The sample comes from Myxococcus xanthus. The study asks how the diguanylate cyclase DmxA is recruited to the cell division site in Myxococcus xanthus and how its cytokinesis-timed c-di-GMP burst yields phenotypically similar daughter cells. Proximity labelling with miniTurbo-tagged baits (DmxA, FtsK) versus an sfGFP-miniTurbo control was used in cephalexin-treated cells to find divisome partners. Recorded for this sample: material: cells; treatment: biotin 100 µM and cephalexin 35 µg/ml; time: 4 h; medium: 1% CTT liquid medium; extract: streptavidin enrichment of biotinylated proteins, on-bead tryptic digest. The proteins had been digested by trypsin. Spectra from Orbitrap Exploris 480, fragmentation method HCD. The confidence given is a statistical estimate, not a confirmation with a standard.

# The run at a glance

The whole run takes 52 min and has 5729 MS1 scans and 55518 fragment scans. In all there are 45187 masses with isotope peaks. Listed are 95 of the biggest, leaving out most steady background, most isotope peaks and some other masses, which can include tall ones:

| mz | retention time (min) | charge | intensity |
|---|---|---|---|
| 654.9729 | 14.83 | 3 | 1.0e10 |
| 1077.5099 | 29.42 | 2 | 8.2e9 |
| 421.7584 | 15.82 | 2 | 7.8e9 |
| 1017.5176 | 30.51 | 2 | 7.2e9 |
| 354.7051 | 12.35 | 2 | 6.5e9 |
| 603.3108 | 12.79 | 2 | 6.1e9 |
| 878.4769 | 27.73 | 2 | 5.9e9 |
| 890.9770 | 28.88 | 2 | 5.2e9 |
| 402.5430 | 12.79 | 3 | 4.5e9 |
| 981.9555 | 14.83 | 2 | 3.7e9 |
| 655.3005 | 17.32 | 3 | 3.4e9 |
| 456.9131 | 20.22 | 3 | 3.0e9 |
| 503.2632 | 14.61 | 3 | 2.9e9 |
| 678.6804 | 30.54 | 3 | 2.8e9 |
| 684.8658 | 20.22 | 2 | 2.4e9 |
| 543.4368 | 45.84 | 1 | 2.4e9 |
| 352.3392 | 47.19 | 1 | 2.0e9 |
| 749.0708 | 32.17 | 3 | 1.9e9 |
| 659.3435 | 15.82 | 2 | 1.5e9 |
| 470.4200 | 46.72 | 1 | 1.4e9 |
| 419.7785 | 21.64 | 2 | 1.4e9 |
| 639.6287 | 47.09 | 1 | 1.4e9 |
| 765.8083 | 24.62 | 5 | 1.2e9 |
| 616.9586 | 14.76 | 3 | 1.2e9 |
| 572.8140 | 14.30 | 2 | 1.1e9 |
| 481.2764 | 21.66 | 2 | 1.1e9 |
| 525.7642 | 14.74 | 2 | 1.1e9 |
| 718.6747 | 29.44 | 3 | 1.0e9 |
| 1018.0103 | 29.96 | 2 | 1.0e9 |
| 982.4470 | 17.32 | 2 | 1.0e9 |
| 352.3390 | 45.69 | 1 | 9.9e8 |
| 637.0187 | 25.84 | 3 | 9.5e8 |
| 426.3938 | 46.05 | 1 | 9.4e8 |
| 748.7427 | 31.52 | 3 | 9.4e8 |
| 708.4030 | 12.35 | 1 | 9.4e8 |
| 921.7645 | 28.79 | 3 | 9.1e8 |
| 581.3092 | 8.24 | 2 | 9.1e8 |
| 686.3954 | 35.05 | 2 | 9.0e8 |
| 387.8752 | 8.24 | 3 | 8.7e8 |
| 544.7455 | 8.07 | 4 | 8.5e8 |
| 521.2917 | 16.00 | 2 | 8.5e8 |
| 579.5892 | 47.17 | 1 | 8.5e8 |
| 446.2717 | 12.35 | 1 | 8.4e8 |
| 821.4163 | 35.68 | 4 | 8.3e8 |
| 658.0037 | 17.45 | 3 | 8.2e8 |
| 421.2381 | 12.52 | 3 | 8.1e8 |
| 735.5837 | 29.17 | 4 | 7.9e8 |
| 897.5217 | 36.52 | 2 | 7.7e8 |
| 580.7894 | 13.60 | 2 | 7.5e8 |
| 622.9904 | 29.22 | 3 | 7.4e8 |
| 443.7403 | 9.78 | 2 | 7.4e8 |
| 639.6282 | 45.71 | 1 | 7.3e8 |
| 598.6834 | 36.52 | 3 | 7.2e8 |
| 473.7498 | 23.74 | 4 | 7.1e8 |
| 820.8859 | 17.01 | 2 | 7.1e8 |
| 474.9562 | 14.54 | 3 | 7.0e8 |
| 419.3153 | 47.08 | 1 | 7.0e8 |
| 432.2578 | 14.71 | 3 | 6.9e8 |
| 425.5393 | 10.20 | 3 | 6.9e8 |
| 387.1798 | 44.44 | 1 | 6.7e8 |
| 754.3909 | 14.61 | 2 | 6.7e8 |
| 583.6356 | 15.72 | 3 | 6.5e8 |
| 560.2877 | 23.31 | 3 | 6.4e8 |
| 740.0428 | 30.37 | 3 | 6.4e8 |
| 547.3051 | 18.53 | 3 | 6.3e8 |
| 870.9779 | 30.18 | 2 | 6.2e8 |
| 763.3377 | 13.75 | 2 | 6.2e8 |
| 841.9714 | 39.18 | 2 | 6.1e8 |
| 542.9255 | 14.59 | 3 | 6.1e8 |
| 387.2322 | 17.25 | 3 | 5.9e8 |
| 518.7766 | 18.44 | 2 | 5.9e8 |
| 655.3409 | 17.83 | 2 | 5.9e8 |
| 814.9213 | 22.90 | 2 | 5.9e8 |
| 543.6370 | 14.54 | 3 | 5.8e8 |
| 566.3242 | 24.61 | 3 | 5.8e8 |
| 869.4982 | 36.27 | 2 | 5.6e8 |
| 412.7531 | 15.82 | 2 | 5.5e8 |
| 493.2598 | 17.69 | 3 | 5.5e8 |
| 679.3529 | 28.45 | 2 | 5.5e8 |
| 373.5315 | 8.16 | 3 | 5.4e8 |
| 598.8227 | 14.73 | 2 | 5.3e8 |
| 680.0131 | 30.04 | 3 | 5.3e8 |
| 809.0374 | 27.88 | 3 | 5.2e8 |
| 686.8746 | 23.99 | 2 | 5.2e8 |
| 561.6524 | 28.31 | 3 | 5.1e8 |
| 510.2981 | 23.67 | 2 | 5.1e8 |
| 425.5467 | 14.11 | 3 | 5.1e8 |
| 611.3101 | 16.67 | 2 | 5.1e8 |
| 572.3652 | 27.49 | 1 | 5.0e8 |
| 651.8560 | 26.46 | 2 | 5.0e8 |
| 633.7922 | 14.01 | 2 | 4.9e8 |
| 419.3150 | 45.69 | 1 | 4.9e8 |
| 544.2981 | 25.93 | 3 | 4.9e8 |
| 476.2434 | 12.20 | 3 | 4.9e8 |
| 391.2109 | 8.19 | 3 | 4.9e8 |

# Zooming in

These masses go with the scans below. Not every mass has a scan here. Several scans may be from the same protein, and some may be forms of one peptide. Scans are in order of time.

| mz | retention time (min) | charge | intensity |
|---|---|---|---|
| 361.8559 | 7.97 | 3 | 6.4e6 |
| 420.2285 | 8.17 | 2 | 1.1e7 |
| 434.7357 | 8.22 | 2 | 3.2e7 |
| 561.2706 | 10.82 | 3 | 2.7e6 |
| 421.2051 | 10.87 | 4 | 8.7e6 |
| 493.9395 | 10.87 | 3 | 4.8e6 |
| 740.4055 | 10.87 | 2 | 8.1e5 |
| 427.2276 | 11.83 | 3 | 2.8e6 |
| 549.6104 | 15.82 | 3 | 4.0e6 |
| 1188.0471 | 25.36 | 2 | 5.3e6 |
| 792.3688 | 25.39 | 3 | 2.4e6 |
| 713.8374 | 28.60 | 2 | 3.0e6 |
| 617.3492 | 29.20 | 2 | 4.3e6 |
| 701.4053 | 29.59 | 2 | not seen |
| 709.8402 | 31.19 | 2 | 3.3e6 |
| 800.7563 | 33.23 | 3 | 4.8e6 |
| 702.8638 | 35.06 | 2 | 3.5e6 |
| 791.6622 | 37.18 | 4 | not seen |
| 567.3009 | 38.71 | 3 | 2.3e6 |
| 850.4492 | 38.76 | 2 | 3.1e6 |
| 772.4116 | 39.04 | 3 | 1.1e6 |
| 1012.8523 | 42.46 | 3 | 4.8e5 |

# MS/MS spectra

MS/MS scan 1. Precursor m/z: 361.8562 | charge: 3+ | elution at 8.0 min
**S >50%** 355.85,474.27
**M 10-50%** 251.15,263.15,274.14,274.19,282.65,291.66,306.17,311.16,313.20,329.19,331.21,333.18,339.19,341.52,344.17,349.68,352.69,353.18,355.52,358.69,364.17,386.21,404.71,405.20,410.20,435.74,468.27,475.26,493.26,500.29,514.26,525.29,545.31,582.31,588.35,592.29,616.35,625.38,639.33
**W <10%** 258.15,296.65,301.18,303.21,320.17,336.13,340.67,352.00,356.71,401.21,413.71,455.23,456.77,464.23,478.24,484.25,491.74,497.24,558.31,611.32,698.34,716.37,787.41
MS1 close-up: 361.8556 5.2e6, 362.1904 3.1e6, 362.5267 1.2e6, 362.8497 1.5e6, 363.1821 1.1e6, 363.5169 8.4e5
Ranked matches:
1) EKQSHIEGR - fairly high, 95%
Ions assigned: 474.27 y(4) | 611.32 y(5) | 306.17 y(5) 2+ | 349.68 y(6) 2+ | 413.71 y(7) 2+ | 258.15 b(2) | 386.21 b(3) | 455.23 b(8) 2+ | 404.71 y(7)-H2O 2+ | 405.20 y(7)-NH3 2+ | 592.29 b(5)-H2O | 296.65 b(5)-H2O 2+ | 355.85 precursor-H2O 3+

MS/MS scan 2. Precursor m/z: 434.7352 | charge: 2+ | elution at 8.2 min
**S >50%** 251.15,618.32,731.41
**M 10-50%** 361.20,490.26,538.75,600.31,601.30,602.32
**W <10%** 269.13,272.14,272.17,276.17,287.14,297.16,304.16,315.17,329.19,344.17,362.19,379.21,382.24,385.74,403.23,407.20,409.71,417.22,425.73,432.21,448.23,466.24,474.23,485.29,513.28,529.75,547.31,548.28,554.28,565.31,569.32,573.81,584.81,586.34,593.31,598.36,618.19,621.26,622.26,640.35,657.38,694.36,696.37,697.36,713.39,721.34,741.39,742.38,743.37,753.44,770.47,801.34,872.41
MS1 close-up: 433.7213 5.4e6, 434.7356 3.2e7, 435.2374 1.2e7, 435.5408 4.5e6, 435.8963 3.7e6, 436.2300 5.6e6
Ranked matches:
1) HLQSVER - high, 99%
Ions assigned: 304.16 y(2) | 403.23 y(3) | 490.26 y(4) | 618.32 y(5) | 731.41 y(6) | 251.15 b(2) | 379.21 b(3) | 466.24 b(4) | 565.31 b(5) | 287.14 y(2)-NH3 | 600.31 y(5)-H2O | 601.30 y(5)-NH3 | 361.20 b(3)-H2O | 448.23 b(4)-H2O | 547.31 b(5)-H2O | 425.73 precursor-H2O 2+ | 297.16 int. QSV-H2O | 315.17 int. QSV

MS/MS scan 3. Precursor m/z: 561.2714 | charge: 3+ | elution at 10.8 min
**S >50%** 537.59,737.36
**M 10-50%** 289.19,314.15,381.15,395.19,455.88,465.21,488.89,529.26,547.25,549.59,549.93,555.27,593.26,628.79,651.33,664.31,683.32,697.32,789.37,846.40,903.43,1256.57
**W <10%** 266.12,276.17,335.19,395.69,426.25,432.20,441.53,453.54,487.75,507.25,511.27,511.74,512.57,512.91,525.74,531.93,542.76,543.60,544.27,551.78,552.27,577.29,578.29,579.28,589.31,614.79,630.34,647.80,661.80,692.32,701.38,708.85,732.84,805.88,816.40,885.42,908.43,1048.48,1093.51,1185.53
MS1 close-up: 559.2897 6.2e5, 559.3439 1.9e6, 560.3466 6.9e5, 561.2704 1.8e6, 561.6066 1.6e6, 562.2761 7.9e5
Ranked matches:
1) AHGDLRENAEYHAAK - high, 99%
Ions assigned: 289.19 y(3) | 426.25 y(4) | 589.31 y(5) | 395.19 y(7) 2+ | 903.43 y(8) | 651.33 y(11) 2+ | 708.85 y(12) 2+ | 737.36 y(13) 2+ | 805.88 y(14) 2+ | 537.59 y(14) 3+ | 266.12 b(3) | 381.15 b(4) | 1093.51 b(10) | 547.25 b(10) 2+ | 1256.57 b(11) | 628.79 b(11) 2+ | 697.32 b(12) 2+ | 732.84 b(13) 2+ | 885.42 y(8)-H2O | 555.27 precursor-H2O 3+

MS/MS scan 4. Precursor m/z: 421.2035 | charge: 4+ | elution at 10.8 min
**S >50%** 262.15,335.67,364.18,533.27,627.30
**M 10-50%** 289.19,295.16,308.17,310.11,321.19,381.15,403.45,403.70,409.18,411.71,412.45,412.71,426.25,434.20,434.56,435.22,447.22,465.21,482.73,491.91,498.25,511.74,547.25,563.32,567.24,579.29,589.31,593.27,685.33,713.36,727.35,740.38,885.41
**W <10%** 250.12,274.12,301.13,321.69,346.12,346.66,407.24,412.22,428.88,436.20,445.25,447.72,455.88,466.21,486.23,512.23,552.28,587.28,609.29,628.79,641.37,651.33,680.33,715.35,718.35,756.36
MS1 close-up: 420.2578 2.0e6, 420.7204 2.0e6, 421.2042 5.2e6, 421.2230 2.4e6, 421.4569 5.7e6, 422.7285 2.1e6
Same neutral mass as scan 3, in a different charge state and at about the same time. Shared peaks include scan 3's b(4), b(10) 2+, b(11) 2+, y(3), y(4), y(5) and y(11) 2+.
Ranked matches:
1) AHGDLRENAEYHAAK - fairly high, 90%
Ions assigned: 289.19 y(3) | 426.25 y(4) | 589.31 y(5) | 295.16 y(5) 2+ | 718.35 y(6) | 651.33 y(11) 2+ | 434.56 y(11) 3+ | 491.91 y(13) 3+ | 403.45 y(14) 4+ | 381.15 b(4) | 482.73 b(9) 2+ | 547.25 b(10) 2+ | 628.79 b(11) 2+ | 465.21 b(12) 3+ | 310.11 int. HGD | 403.70 y(14) 4+ 13C

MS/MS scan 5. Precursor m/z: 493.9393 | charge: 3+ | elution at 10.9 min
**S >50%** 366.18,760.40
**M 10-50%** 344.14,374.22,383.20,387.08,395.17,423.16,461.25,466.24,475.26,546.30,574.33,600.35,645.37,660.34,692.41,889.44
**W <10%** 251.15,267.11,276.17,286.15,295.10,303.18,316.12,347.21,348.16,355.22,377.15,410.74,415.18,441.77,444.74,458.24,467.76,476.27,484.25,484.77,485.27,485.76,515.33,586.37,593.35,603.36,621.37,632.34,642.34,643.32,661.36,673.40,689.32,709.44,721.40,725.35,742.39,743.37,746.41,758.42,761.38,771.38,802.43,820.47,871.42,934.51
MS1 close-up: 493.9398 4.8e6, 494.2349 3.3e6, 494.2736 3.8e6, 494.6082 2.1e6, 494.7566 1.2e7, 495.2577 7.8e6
Ranked matches:
1) VVLHTAAQNATAQR - high, 99%
Ions assigned: 303.18 y(2) | 374.22 y(3) | 475.26 y(4) | 546.30 y(5) | 660.34 y(6) | 621.37 b(6) | 692.41 b(7) | 820.47 b(8) | 410.74 b(8) 2+ | 934.51 b(9) | 467.76 b(9) 2+ | 286.15 y(2)-NH3 | 458.24 y(4)-NH3 | 642.34 y(6)-H2O | 643.32 y(6)-NH3 | 771.38 y(7)-NH3 | 603.36 b(6)-H2O
Further peaks fit a co-eluting peptide: VEDALNATR, 2+, precursor 494.76. Ions: 276.17 y(2) | 344.14 b(3) | 347.21 y(3) | 415.18 b(4) | 461.25 y(4) | 574.33 y(5) | 645.37 y(6) | 760.40 y(7) | 889.44 y(8)

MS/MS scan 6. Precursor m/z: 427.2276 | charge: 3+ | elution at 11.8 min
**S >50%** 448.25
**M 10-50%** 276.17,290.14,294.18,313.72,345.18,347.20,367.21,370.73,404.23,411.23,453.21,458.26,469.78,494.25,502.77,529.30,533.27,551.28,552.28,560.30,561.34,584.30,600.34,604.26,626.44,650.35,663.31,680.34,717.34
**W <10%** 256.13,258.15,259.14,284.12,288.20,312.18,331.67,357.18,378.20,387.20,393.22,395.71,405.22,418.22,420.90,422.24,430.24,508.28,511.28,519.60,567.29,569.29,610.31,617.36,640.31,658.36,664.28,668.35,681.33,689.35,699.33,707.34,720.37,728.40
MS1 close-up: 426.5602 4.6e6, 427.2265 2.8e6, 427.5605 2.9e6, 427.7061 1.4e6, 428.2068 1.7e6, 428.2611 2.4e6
Ranked matches:
1) KETVAAQVYDR - high, 99%
Ions assigned: 290.14 y(2) | 453.21 y(3) | 552.28 y(4) | 680.34 y(5) | 258.15 b(2) | 458.26 b(4) | 529.30 b(5) | 600.34 b(6) | 728.40 b(7) | 663.31 y(5)-NH3 | 331.67 y(5)-H2O 2+ | 511.28 b(5)-H2O

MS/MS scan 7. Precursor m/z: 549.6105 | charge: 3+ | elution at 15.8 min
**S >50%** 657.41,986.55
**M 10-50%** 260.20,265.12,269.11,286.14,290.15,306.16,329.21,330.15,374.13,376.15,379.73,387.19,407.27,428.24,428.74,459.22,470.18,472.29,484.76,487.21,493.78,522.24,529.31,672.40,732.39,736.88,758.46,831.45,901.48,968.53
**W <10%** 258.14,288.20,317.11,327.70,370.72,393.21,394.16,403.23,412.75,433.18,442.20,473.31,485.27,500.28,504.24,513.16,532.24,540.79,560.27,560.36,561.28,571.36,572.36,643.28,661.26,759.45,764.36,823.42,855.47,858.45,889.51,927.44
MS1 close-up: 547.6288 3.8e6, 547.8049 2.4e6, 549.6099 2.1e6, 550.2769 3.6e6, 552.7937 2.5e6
Ranked matches:
1) SSGSDNIPMTPSGLRK - fairly high, 90%
Ions assigned: 560.36 y(5) | 657.41 y(6) | 329.21 y(6) 2+ | 758.46 y(7) | 379.73 y(7) 2+ | 986.55 y(9) | 493.78 y(9) 2+ | 736.88 y(14) 2+ | 370.72 y(7)-H2O 2+ | 258.14 int. SGL | 286.14 int. TPS | 317.11 int. SDN | 330.15 int. PMT | 374.13 int. GSDN

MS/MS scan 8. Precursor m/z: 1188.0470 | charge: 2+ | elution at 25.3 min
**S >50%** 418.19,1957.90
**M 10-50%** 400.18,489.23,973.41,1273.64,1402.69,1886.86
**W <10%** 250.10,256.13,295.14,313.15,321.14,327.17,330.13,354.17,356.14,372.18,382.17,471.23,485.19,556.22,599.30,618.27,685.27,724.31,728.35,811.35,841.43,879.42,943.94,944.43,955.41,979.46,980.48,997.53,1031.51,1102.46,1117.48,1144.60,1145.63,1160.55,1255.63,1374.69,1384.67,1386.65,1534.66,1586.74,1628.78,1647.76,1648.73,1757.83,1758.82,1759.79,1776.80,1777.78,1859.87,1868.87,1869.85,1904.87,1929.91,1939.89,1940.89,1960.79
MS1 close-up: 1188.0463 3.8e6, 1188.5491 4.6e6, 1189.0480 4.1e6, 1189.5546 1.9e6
Ranked matches:
1) ELEVQEIRFEEPEEEAPASGS - high, 99%
Ions assigned: 250.10 y(3) | 321.14 y(4) | 418.19 y(5) | 489.23 y(6) | 618.27 y(7) | 973.41 y(10) | 1102.46 y(11) | 1534.66 y(14) | 1647.76 y(15) | 1776.80 y(16) | 1904.87 y(17) | 372.18 b(3) | 599.30 b(5) | 728.35 b(6) | 841.43 b(7) | 997.53 b(8) | 1144.60 b(9) | 1273.64 b(10) | 1402.69 b(11) | 1628.78 b(13) | 1757.83 b(14) | 879.42 b(14) 2+ | 1886.86 b(15) | 943.94 b(15) 2+ | 1957.90 b(16) | 979.46 b(16) 2+ | 400.18 y(5)-H2O | 955.41 y(10)-H2O | 354.17 b(3)-H2O | 1255.63 b(10)-H2O | 1384.67 b(11)-H2O | 1868.87 b(15)-H2O | 1869.85 b(15)-NH3 | 1939.89 b(16)-H2O | 1940.89 b(16)-NH3 | 1374.69 a(11) | 1929.91 a(16) | 256.13 int. PAS | 313.15 int. PASG | 327.17 int. APAS | 330.13 int. EEA | 356.14 int. EEP | 485.19 int. EEPE | 556.22 int. PEEEA

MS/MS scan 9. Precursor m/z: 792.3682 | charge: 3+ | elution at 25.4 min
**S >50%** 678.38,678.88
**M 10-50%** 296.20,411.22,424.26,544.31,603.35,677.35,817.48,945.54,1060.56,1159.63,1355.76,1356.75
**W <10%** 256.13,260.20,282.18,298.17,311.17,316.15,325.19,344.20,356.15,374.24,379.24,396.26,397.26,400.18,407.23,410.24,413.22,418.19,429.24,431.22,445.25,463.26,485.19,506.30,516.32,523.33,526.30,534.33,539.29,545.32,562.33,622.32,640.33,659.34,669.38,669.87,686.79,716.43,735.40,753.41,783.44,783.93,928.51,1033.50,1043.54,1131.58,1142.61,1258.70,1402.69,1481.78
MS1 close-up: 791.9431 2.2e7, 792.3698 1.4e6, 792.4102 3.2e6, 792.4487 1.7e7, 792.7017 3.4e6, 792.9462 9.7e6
Ranked matches:
1) ELEVQEIRFEEPEEEAPASGS - low, 60%
Ions assigned: 418.19 y(5) | 1402.69 b(11) | 400.18 y(5)-H2O
Further peaks fit a co-eluting peptide: LNPVVDQTLSAANLK, 2+, precursor 791.94. Ions: 260.20 y(2) | 325.19 b(3) | 374.24 y(3) | 424.26 b(4) | 516.32 y(5) | 523.33 b(5) | 603.35 y(6) | 716.43 y(7) | 817.48 y(8) | 945.54 y(9) | 1060.56 y(10) | 1159.63 y(11) | 1258.70 y(12) | 1355.76 y(13)

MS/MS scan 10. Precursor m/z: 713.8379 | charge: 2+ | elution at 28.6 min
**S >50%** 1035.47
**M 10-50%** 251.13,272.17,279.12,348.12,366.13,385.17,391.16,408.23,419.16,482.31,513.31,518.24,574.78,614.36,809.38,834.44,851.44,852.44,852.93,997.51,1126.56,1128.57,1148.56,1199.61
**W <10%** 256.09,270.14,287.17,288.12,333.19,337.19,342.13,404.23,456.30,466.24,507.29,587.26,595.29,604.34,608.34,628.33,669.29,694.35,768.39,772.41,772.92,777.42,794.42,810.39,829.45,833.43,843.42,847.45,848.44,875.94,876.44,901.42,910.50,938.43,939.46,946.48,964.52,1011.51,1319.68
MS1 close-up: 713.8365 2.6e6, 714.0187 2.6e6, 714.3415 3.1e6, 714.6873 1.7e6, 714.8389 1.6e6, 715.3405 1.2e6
Ranked matches:
1) FMLPEDVESGFR - high, 99%
Ions assigned: 466.24 y(4) | 595.29 y(5) | 694.35 y(6) | 809.38 y(7) | 938.43 y(8) | 1035.47 y(9) | 518.24 y(9) 2+ | 1148.56 y(10) | 574.78 y(10) 2+ | 279.12 b(2) | 342.13 int. PED
Further peaks fit a co-eluting peptide: GTGVISAEDAIEYGYTGPALR, 3+, precursor 714.02. Ions: 456.30 y(4) | 513.31 y(5) | 614.36 y(6) | 777.42 y(7) | 901.42 b(10) | 997.51 y(9)

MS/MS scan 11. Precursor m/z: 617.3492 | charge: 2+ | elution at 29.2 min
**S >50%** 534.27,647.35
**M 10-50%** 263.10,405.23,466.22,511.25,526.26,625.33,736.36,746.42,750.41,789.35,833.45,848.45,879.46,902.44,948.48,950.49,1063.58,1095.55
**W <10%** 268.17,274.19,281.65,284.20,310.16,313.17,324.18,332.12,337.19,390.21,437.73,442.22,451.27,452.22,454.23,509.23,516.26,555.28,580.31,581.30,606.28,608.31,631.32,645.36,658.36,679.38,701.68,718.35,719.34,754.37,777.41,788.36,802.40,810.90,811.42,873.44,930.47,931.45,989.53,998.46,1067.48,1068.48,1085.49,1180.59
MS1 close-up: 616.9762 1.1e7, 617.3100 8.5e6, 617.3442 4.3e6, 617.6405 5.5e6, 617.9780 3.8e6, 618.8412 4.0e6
Ranked matches:
1) AVLAEAVEYLR - fairly high, 90%
Ions assigned: 580.31 y(4) | 679.38 y(5) | 750.41 y(6) | 879.46 y(7) | 950.49 y(8) | 1063.58 y(9) | 284.20 b(3)
Further peaks fit a co-eluting peptide: EVKDGPQFDSVLEMVR, 3+, precursor 616.98. Ions: 274.19 y(2) | 405.23 y(3) | 534.27 y(4) | 647.35 y(5) | 746.42 y(6) | 754.37 b(7) | 833.45 y(7) | 948.48 y(8) | 1095.55 y(9)

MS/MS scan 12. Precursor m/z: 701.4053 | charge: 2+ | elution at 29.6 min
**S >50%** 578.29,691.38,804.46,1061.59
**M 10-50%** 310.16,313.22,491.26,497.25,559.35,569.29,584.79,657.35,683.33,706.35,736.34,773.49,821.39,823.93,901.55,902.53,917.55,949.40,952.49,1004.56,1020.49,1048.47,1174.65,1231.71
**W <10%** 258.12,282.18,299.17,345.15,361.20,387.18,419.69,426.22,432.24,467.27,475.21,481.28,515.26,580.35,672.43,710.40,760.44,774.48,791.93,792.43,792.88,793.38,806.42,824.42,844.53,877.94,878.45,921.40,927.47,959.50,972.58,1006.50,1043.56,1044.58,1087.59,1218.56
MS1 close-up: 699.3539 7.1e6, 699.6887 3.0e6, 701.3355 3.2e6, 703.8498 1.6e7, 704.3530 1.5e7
Ranked matches:
1) VAGIGSLLLSGTSAR - high, 99%
Ions assigned: 491.26 y(5) | 578.29 y(6) | 691.38 y(7) | 804.46 y(8) | 917.55 y(9) | 1061.59 y(11) | 1231.71 y(13) | 1044.58 y(11)-NH3 | 467.27 b(6)-H2O | 580.35 b(7)-H2O | 299.17 int. AGIG
Further peaks fit a co-eluting peptide: DFTDRDAQVLGLSTDSEFVHHAWR, 4+, precursor 701.34. Ions: 361.20 y(2) | 432.24 y(3) | 569.29 y(4) | 706.35 y(5) | 952.49 y(7) | 1048.47 b(9)

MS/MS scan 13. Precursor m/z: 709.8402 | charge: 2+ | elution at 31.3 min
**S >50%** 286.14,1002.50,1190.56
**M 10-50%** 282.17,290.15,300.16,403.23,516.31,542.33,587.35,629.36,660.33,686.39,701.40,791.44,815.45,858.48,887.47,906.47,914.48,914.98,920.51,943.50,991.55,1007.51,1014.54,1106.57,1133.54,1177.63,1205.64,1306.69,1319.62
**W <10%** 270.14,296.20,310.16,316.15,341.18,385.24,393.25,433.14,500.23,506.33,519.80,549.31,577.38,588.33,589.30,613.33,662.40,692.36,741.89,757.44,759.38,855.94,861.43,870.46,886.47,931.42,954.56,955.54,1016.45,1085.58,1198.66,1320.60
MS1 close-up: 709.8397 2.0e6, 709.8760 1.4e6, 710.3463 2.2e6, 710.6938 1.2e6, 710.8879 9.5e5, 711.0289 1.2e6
Ranked matches:
1) VEGMDWNALLDR - high, 99%
Ions assigned: 290.15 y(2) | 403.23 y(3) | 516.31 y(4) | 587.35 y(5) | 701.40 y(6) | 887.47 y(7) | 1002.50 y(8) | 1133.54 y(9) | 1190.56 y(10) | 1319.62 y(11) | 286.14 b(3) | 1016.45 b(9) | 433.14 int. EGMD
Further peaks fit a co-eluting peptide: GDIAC[Carbamidomethyl]DTVVLAAGAWSPQVAK, 3+, precursor 710.36. Ions: 542.33 y(5) | 629.36 y(6) | 931.42 b(9) | 943.50 y(9) | 1014.54 y(10) | 1085.58 y(11) | 1198.66 y(12)

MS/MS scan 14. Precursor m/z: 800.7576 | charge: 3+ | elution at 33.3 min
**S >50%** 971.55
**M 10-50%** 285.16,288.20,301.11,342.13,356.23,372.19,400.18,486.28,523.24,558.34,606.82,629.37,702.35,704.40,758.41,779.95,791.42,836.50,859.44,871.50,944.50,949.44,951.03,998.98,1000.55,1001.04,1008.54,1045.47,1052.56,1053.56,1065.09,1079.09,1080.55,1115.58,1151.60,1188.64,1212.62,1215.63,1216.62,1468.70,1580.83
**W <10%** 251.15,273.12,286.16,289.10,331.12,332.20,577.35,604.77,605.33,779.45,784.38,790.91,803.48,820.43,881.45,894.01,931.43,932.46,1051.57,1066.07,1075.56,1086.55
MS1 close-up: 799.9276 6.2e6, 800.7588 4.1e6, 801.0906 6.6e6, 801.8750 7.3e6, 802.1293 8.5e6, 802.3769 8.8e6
Ranked matches:
1) NQGVIGLHPGTIPDEIEAGLNVR at M+1 - fairly high, 90%
Ions assigned: 558.34 y(5) | 629.37 y(6) | 758.41 y(7) | 871.50 y(8) | 1000.55 y(9) | 1115.58 y(10) | 1212.62 y(11) | 606.82 y(11) 2+ | 1580.83 y(15) | 790.91 y(15) 2+ | 859.44 y(16) 2+ | 944.50 y(18) 2+ | 1001.04 y(19) 2+ | 1079.09 y(21) 2+ | 285.16 int. QGV | 342.13 int. PDE | 791.42 y(15) 2+ 13C

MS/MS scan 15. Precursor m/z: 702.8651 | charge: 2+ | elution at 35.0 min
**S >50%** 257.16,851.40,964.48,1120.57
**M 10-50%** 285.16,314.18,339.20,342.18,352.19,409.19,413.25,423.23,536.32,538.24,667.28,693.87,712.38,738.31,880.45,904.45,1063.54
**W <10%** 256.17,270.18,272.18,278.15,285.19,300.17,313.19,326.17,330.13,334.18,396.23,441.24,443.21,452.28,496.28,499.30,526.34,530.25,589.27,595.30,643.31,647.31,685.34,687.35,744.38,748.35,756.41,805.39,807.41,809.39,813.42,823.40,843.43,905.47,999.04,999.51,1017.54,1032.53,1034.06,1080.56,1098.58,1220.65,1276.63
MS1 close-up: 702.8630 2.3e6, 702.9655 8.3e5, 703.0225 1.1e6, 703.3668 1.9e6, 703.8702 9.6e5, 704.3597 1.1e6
Ranked matches:
1) GAGVGVLLAEEMMK - high, 99%
Ions assigned: 278.15 y(2) | 409.19 y(3) | 538.24 y(4) | 667.28 y(5) | 738.31 y(6) | 851.40 y(7) | 964.48 y(8) | 1063.54 y(9) | 1120.57 y(10) | 285.16 b(4) | 342.18 b(5) | 441.24 b(6) | 423.23 b(6)-H2O | 536.32 b(7)-H2O | 257.16 a(4) | 314.18 a(5) | 413.25 a(6) | 693.87 precursor-H2O 2+ | 256.17 int. VGV | 270.18 int. GVL | 313.19 int. GVGV | 330.13 int. AEE | 443.21 int. LAEE

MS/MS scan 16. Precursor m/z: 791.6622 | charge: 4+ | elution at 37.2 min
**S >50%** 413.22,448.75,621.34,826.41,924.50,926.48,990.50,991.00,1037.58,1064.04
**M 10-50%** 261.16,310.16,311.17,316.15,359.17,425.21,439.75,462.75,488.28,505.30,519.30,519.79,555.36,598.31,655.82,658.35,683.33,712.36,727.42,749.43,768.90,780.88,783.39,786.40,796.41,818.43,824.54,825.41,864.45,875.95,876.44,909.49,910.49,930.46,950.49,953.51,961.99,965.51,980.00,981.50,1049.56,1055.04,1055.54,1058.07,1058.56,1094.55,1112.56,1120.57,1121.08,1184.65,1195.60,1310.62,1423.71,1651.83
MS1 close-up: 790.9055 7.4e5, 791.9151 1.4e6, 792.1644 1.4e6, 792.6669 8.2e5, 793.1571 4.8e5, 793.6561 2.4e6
Ranked matches:
1) KLGGDK[Biotin]VIFGATVDLLDTETDKPVSYR - medium, 80%
2) K[Biotin]LGGDKVIFGATVDLLDTETDKPVSYR - very low, 10%
Ions assigned, assuming the first: 425.21 y(3) | 621.34 y(5) | 311.17 y(5) 2+ | 749.43 y(6) | 864.45 y(7) | 965.51 y(8) | 1094.55 y(9) | 1195.60 y(10) | 598.31 y(10) 2+ | 1310.62 y(11) | 655.82 y(11) 2+ | 1423.71 y(12) | 712.36 y(12) 2+ | 768.90 y(13) 2+ | 1651.83 y(14) | 826.41 y(14) 2+ | 875.95 y(15) 2+ | 926.48 y(16) 2+ | 961.99 y(17) 2+ | 990.50 y(18) 2+ | 1064.04 y(19) 2+ | 1120.57 y(20) 2+ | 413.22 b(6) 2+ | 924.50 b(7) | 462.75 b(7) 2+ | 1037.58 b(8) | 519.30 b(8) 2+ | 1184.65 b(9) | 981.50 y(18)-H2O 2+ | 1055.04 y(19)-H2O 2+ | 1055.54 y(19)-NH3 2+ | 261.16 int. IF | 316.15 int. TVD | 876.44 y(15) 2+ 13C | 991.00 y(18) 2+ 13C

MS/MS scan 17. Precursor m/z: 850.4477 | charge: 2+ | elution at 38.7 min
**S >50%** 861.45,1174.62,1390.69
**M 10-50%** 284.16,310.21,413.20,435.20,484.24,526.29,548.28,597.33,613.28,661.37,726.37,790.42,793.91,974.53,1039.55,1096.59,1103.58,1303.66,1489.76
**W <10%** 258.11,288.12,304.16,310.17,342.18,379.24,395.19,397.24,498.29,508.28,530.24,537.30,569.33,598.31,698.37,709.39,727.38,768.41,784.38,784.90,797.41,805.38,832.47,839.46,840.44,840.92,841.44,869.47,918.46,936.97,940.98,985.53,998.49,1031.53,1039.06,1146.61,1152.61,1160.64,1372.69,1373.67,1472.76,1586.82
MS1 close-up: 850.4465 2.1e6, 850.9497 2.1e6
Ranked matches:
1) LPVSEAELAELIMER - high, 99%
Ions assigned: 304.16 y(2) | 435.20 y(3) | 548.28 y(4) | 661.37 y(5) | 790.42 y(6) | 861.45 y(7) | 974.53 y(8) | 1103.58 y(9) | 1174.62 y(10) | 1303.66 y(11) | 1390.69 y(12) | 1489.76 y(13) | 1586.82 y(14) | 793.91 y(14) 2+ | 310.21 b(3) | 397.24 b(4) | 526.29 b(5) | 597.33 b(6) | 726.37 b(7) | 839.46 b(8) | 1039.55 b(10) | 1152.61 b(11) | 1372.69 y(12)-H2O | 1373.67 y(12)-NH3 | 784.90 y(14)-H2O 2+ | 379.24 b(4)-H2O | 508.28 b(5)-H2O | 498.29 a(5) | 569.33 a(6) | 698.37 a(7) | 841.44 precursor-H2O 2+ | 284.16 int. PVS | 288.12 int. SEA | 413.20 int. PVSE | 484.24 int. PVSEA | 613.28 int. PVSEAE

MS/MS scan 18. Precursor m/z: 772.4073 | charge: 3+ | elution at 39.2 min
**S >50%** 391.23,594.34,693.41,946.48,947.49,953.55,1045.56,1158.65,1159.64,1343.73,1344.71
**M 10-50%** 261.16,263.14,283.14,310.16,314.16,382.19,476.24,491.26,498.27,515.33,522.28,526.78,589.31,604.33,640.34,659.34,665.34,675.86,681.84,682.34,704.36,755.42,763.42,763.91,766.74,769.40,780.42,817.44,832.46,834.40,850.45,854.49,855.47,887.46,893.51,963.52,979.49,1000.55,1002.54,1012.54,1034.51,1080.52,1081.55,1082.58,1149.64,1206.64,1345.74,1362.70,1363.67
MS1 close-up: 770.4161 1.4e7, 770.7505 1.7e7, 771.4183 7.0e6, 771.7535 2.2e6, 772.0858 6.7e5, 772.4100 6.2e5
Ranked matches:
1) LFPFHLVVPGQTENTLMPFK - fairly high, 90%
Ions assigned: 391.23 y(3) | 522.28 y(4) | 850.45 y(7) | 979.49 y(8) | 1080.52 y(9) | 1362.70 y(12) | 681.84 y(12) 2+ | 261.16 b(2) | 755.42 b(6) | 854.49 b(7) | 953.55 b(8) | 1002.54 b(18)-H2O 2+ | 766.74 precursor-NH3 3+ | 283.14 int. PGQ | 594.34 int. PFHLV | 693.41 int. PFHLVV | 682.34 y(12) 2+ 13C

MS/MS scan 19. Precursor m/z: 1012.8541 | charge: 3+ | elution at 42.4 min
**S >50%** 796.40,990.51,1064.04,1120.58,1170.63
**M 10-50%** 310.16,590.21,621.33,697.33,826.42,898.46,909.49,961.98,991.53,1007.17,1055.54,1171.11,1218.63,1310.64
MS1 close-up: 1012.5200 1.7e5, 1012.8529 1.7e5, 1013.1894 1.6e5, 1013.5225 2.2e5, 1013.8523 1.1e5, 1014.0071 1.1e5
Ranked matches:
1) LGGDK[Biotin]VIFGATVDLLDTETDKPVSYR at M+1 - low, 40%
Ions assigned: 621.33 y(5) | 1310.64 y(11) | 826.42 y(14) 2+ | 961.98 y(17) 2+ | 990.51 y(18) 2+ | 1064.04 y(19) 2+ | 1120.58 y(20) 2+ | 697.33 b(5) | 796.40 b(6) | 909.49 b(7) | 1055.54 y(19)-NH3 2+

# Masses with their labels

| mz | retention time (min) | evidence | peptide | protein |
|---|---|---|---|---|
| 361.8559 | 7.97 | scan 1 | EKQSHIEGR | greA |
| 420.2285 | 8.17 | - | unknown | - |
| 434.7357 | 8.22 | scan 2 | HLQSVER | greA |
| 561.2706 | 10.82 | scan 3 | AHGDLRENAEYHAAK | greA |
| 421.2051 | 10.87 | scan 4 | AHGDLRENAEYHAAK | greA |
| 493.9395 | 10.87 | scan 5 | VVLHTAAQNATAQR | Acetyltransferase, GNAT family (Q1D9T6) |
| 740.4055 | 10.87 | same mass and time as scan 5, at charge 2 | VVLHTAAQNATAQR | Acetyltransferase, GNAT family (Q1D9T6) |
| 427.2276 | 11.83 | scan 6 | KETVAAQVYDR | TIGR04552 family protein (Q1D2V7) |
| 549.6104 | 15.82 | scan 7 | SSGSDNIPMTPSGLRK | greA |
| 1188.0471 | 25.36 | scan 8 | ELEVQEIRFEEPEEEAPASGS | greA |
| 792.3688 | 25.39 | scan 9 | ELEVQEIRFEEPEEEAPASGS (uncertain) | greA, if the peptide is right |
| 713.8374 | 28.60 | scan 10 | FMLPEDVESGFR | Acetyltransferase, GNAT family (Q1D9T6) |
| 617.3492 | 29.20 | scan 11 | AVLAEAVEYLR | TIGR04552 family protein (Q1D2V7) |
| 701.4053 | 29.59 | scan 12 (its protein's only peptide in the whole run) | VAGIGSLLLSGTSAR | Immunity 49 family protein (A0A7Y4IM55) (rests on one peptide) |
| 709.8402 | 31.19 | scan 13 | VEGMDWNALLDR | Acetyltransferase, GNAT family (Q1D9T6) |
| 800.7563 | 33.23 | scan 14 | NQGVIGLHPGTIPDEIEAGLNVR at M+1 | Cyclic nucleotide-binding domain protein (Q1CYZ6) |
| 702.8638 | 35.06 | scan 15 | GAGVGVLLAEEMMK | Acetyltransferase, GNAT family (Q1D9T6) |
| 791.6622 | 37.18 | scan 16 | KLGGDK[Biotin]VIFGATVDLLDTETDKPVSYR (site uncertain) | greA |
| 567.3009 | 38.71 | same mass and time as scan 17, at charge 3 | LPVSEAELAELIMER | TIGR04552 family protein (Q1D2V7) |
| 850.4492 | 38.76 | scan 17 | LPVSEAELAELIMER | TIGR04552 family protein (Q1D2V7) |
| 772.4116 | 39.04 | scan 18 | LFPFHLVVPGQTENTLMPFK | TIGR04552 family protein (Q1D2V7) |
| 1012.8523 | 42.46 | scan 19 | LGGDK[Biotin]VIFGATVDLLDTETDKPVSYR at M+1 (only a guess) | greA, if the peptide is right |

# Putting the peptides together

- Scans 1, 2, 3, 4, 7, 8 and 16: 6 peptides of Transcription elongation factor GreA (greA, Q1D6X1). These scans cover residues 2-17, 24-30, 42-65, 83-109 and 152-172 of its 172 residues. Scans 9 and 19 may belong here too.
- Scans 5, 10, 13 and 15: 4 peptides of Acetyltransferase, GNAT family (MXAN_2367, Q1D9T6). These scans cover residues 35-46, 77-88, 103-116 and 126-139 of its 164 residues.
- Scans 6, 11, 17 and 18: 4 peptides of TIGR04552 family protein (MXAN_4858, Q1D2V7). These scans cover residues 97-107, 166-180, 216-226 and 250-269 of its 389 residues.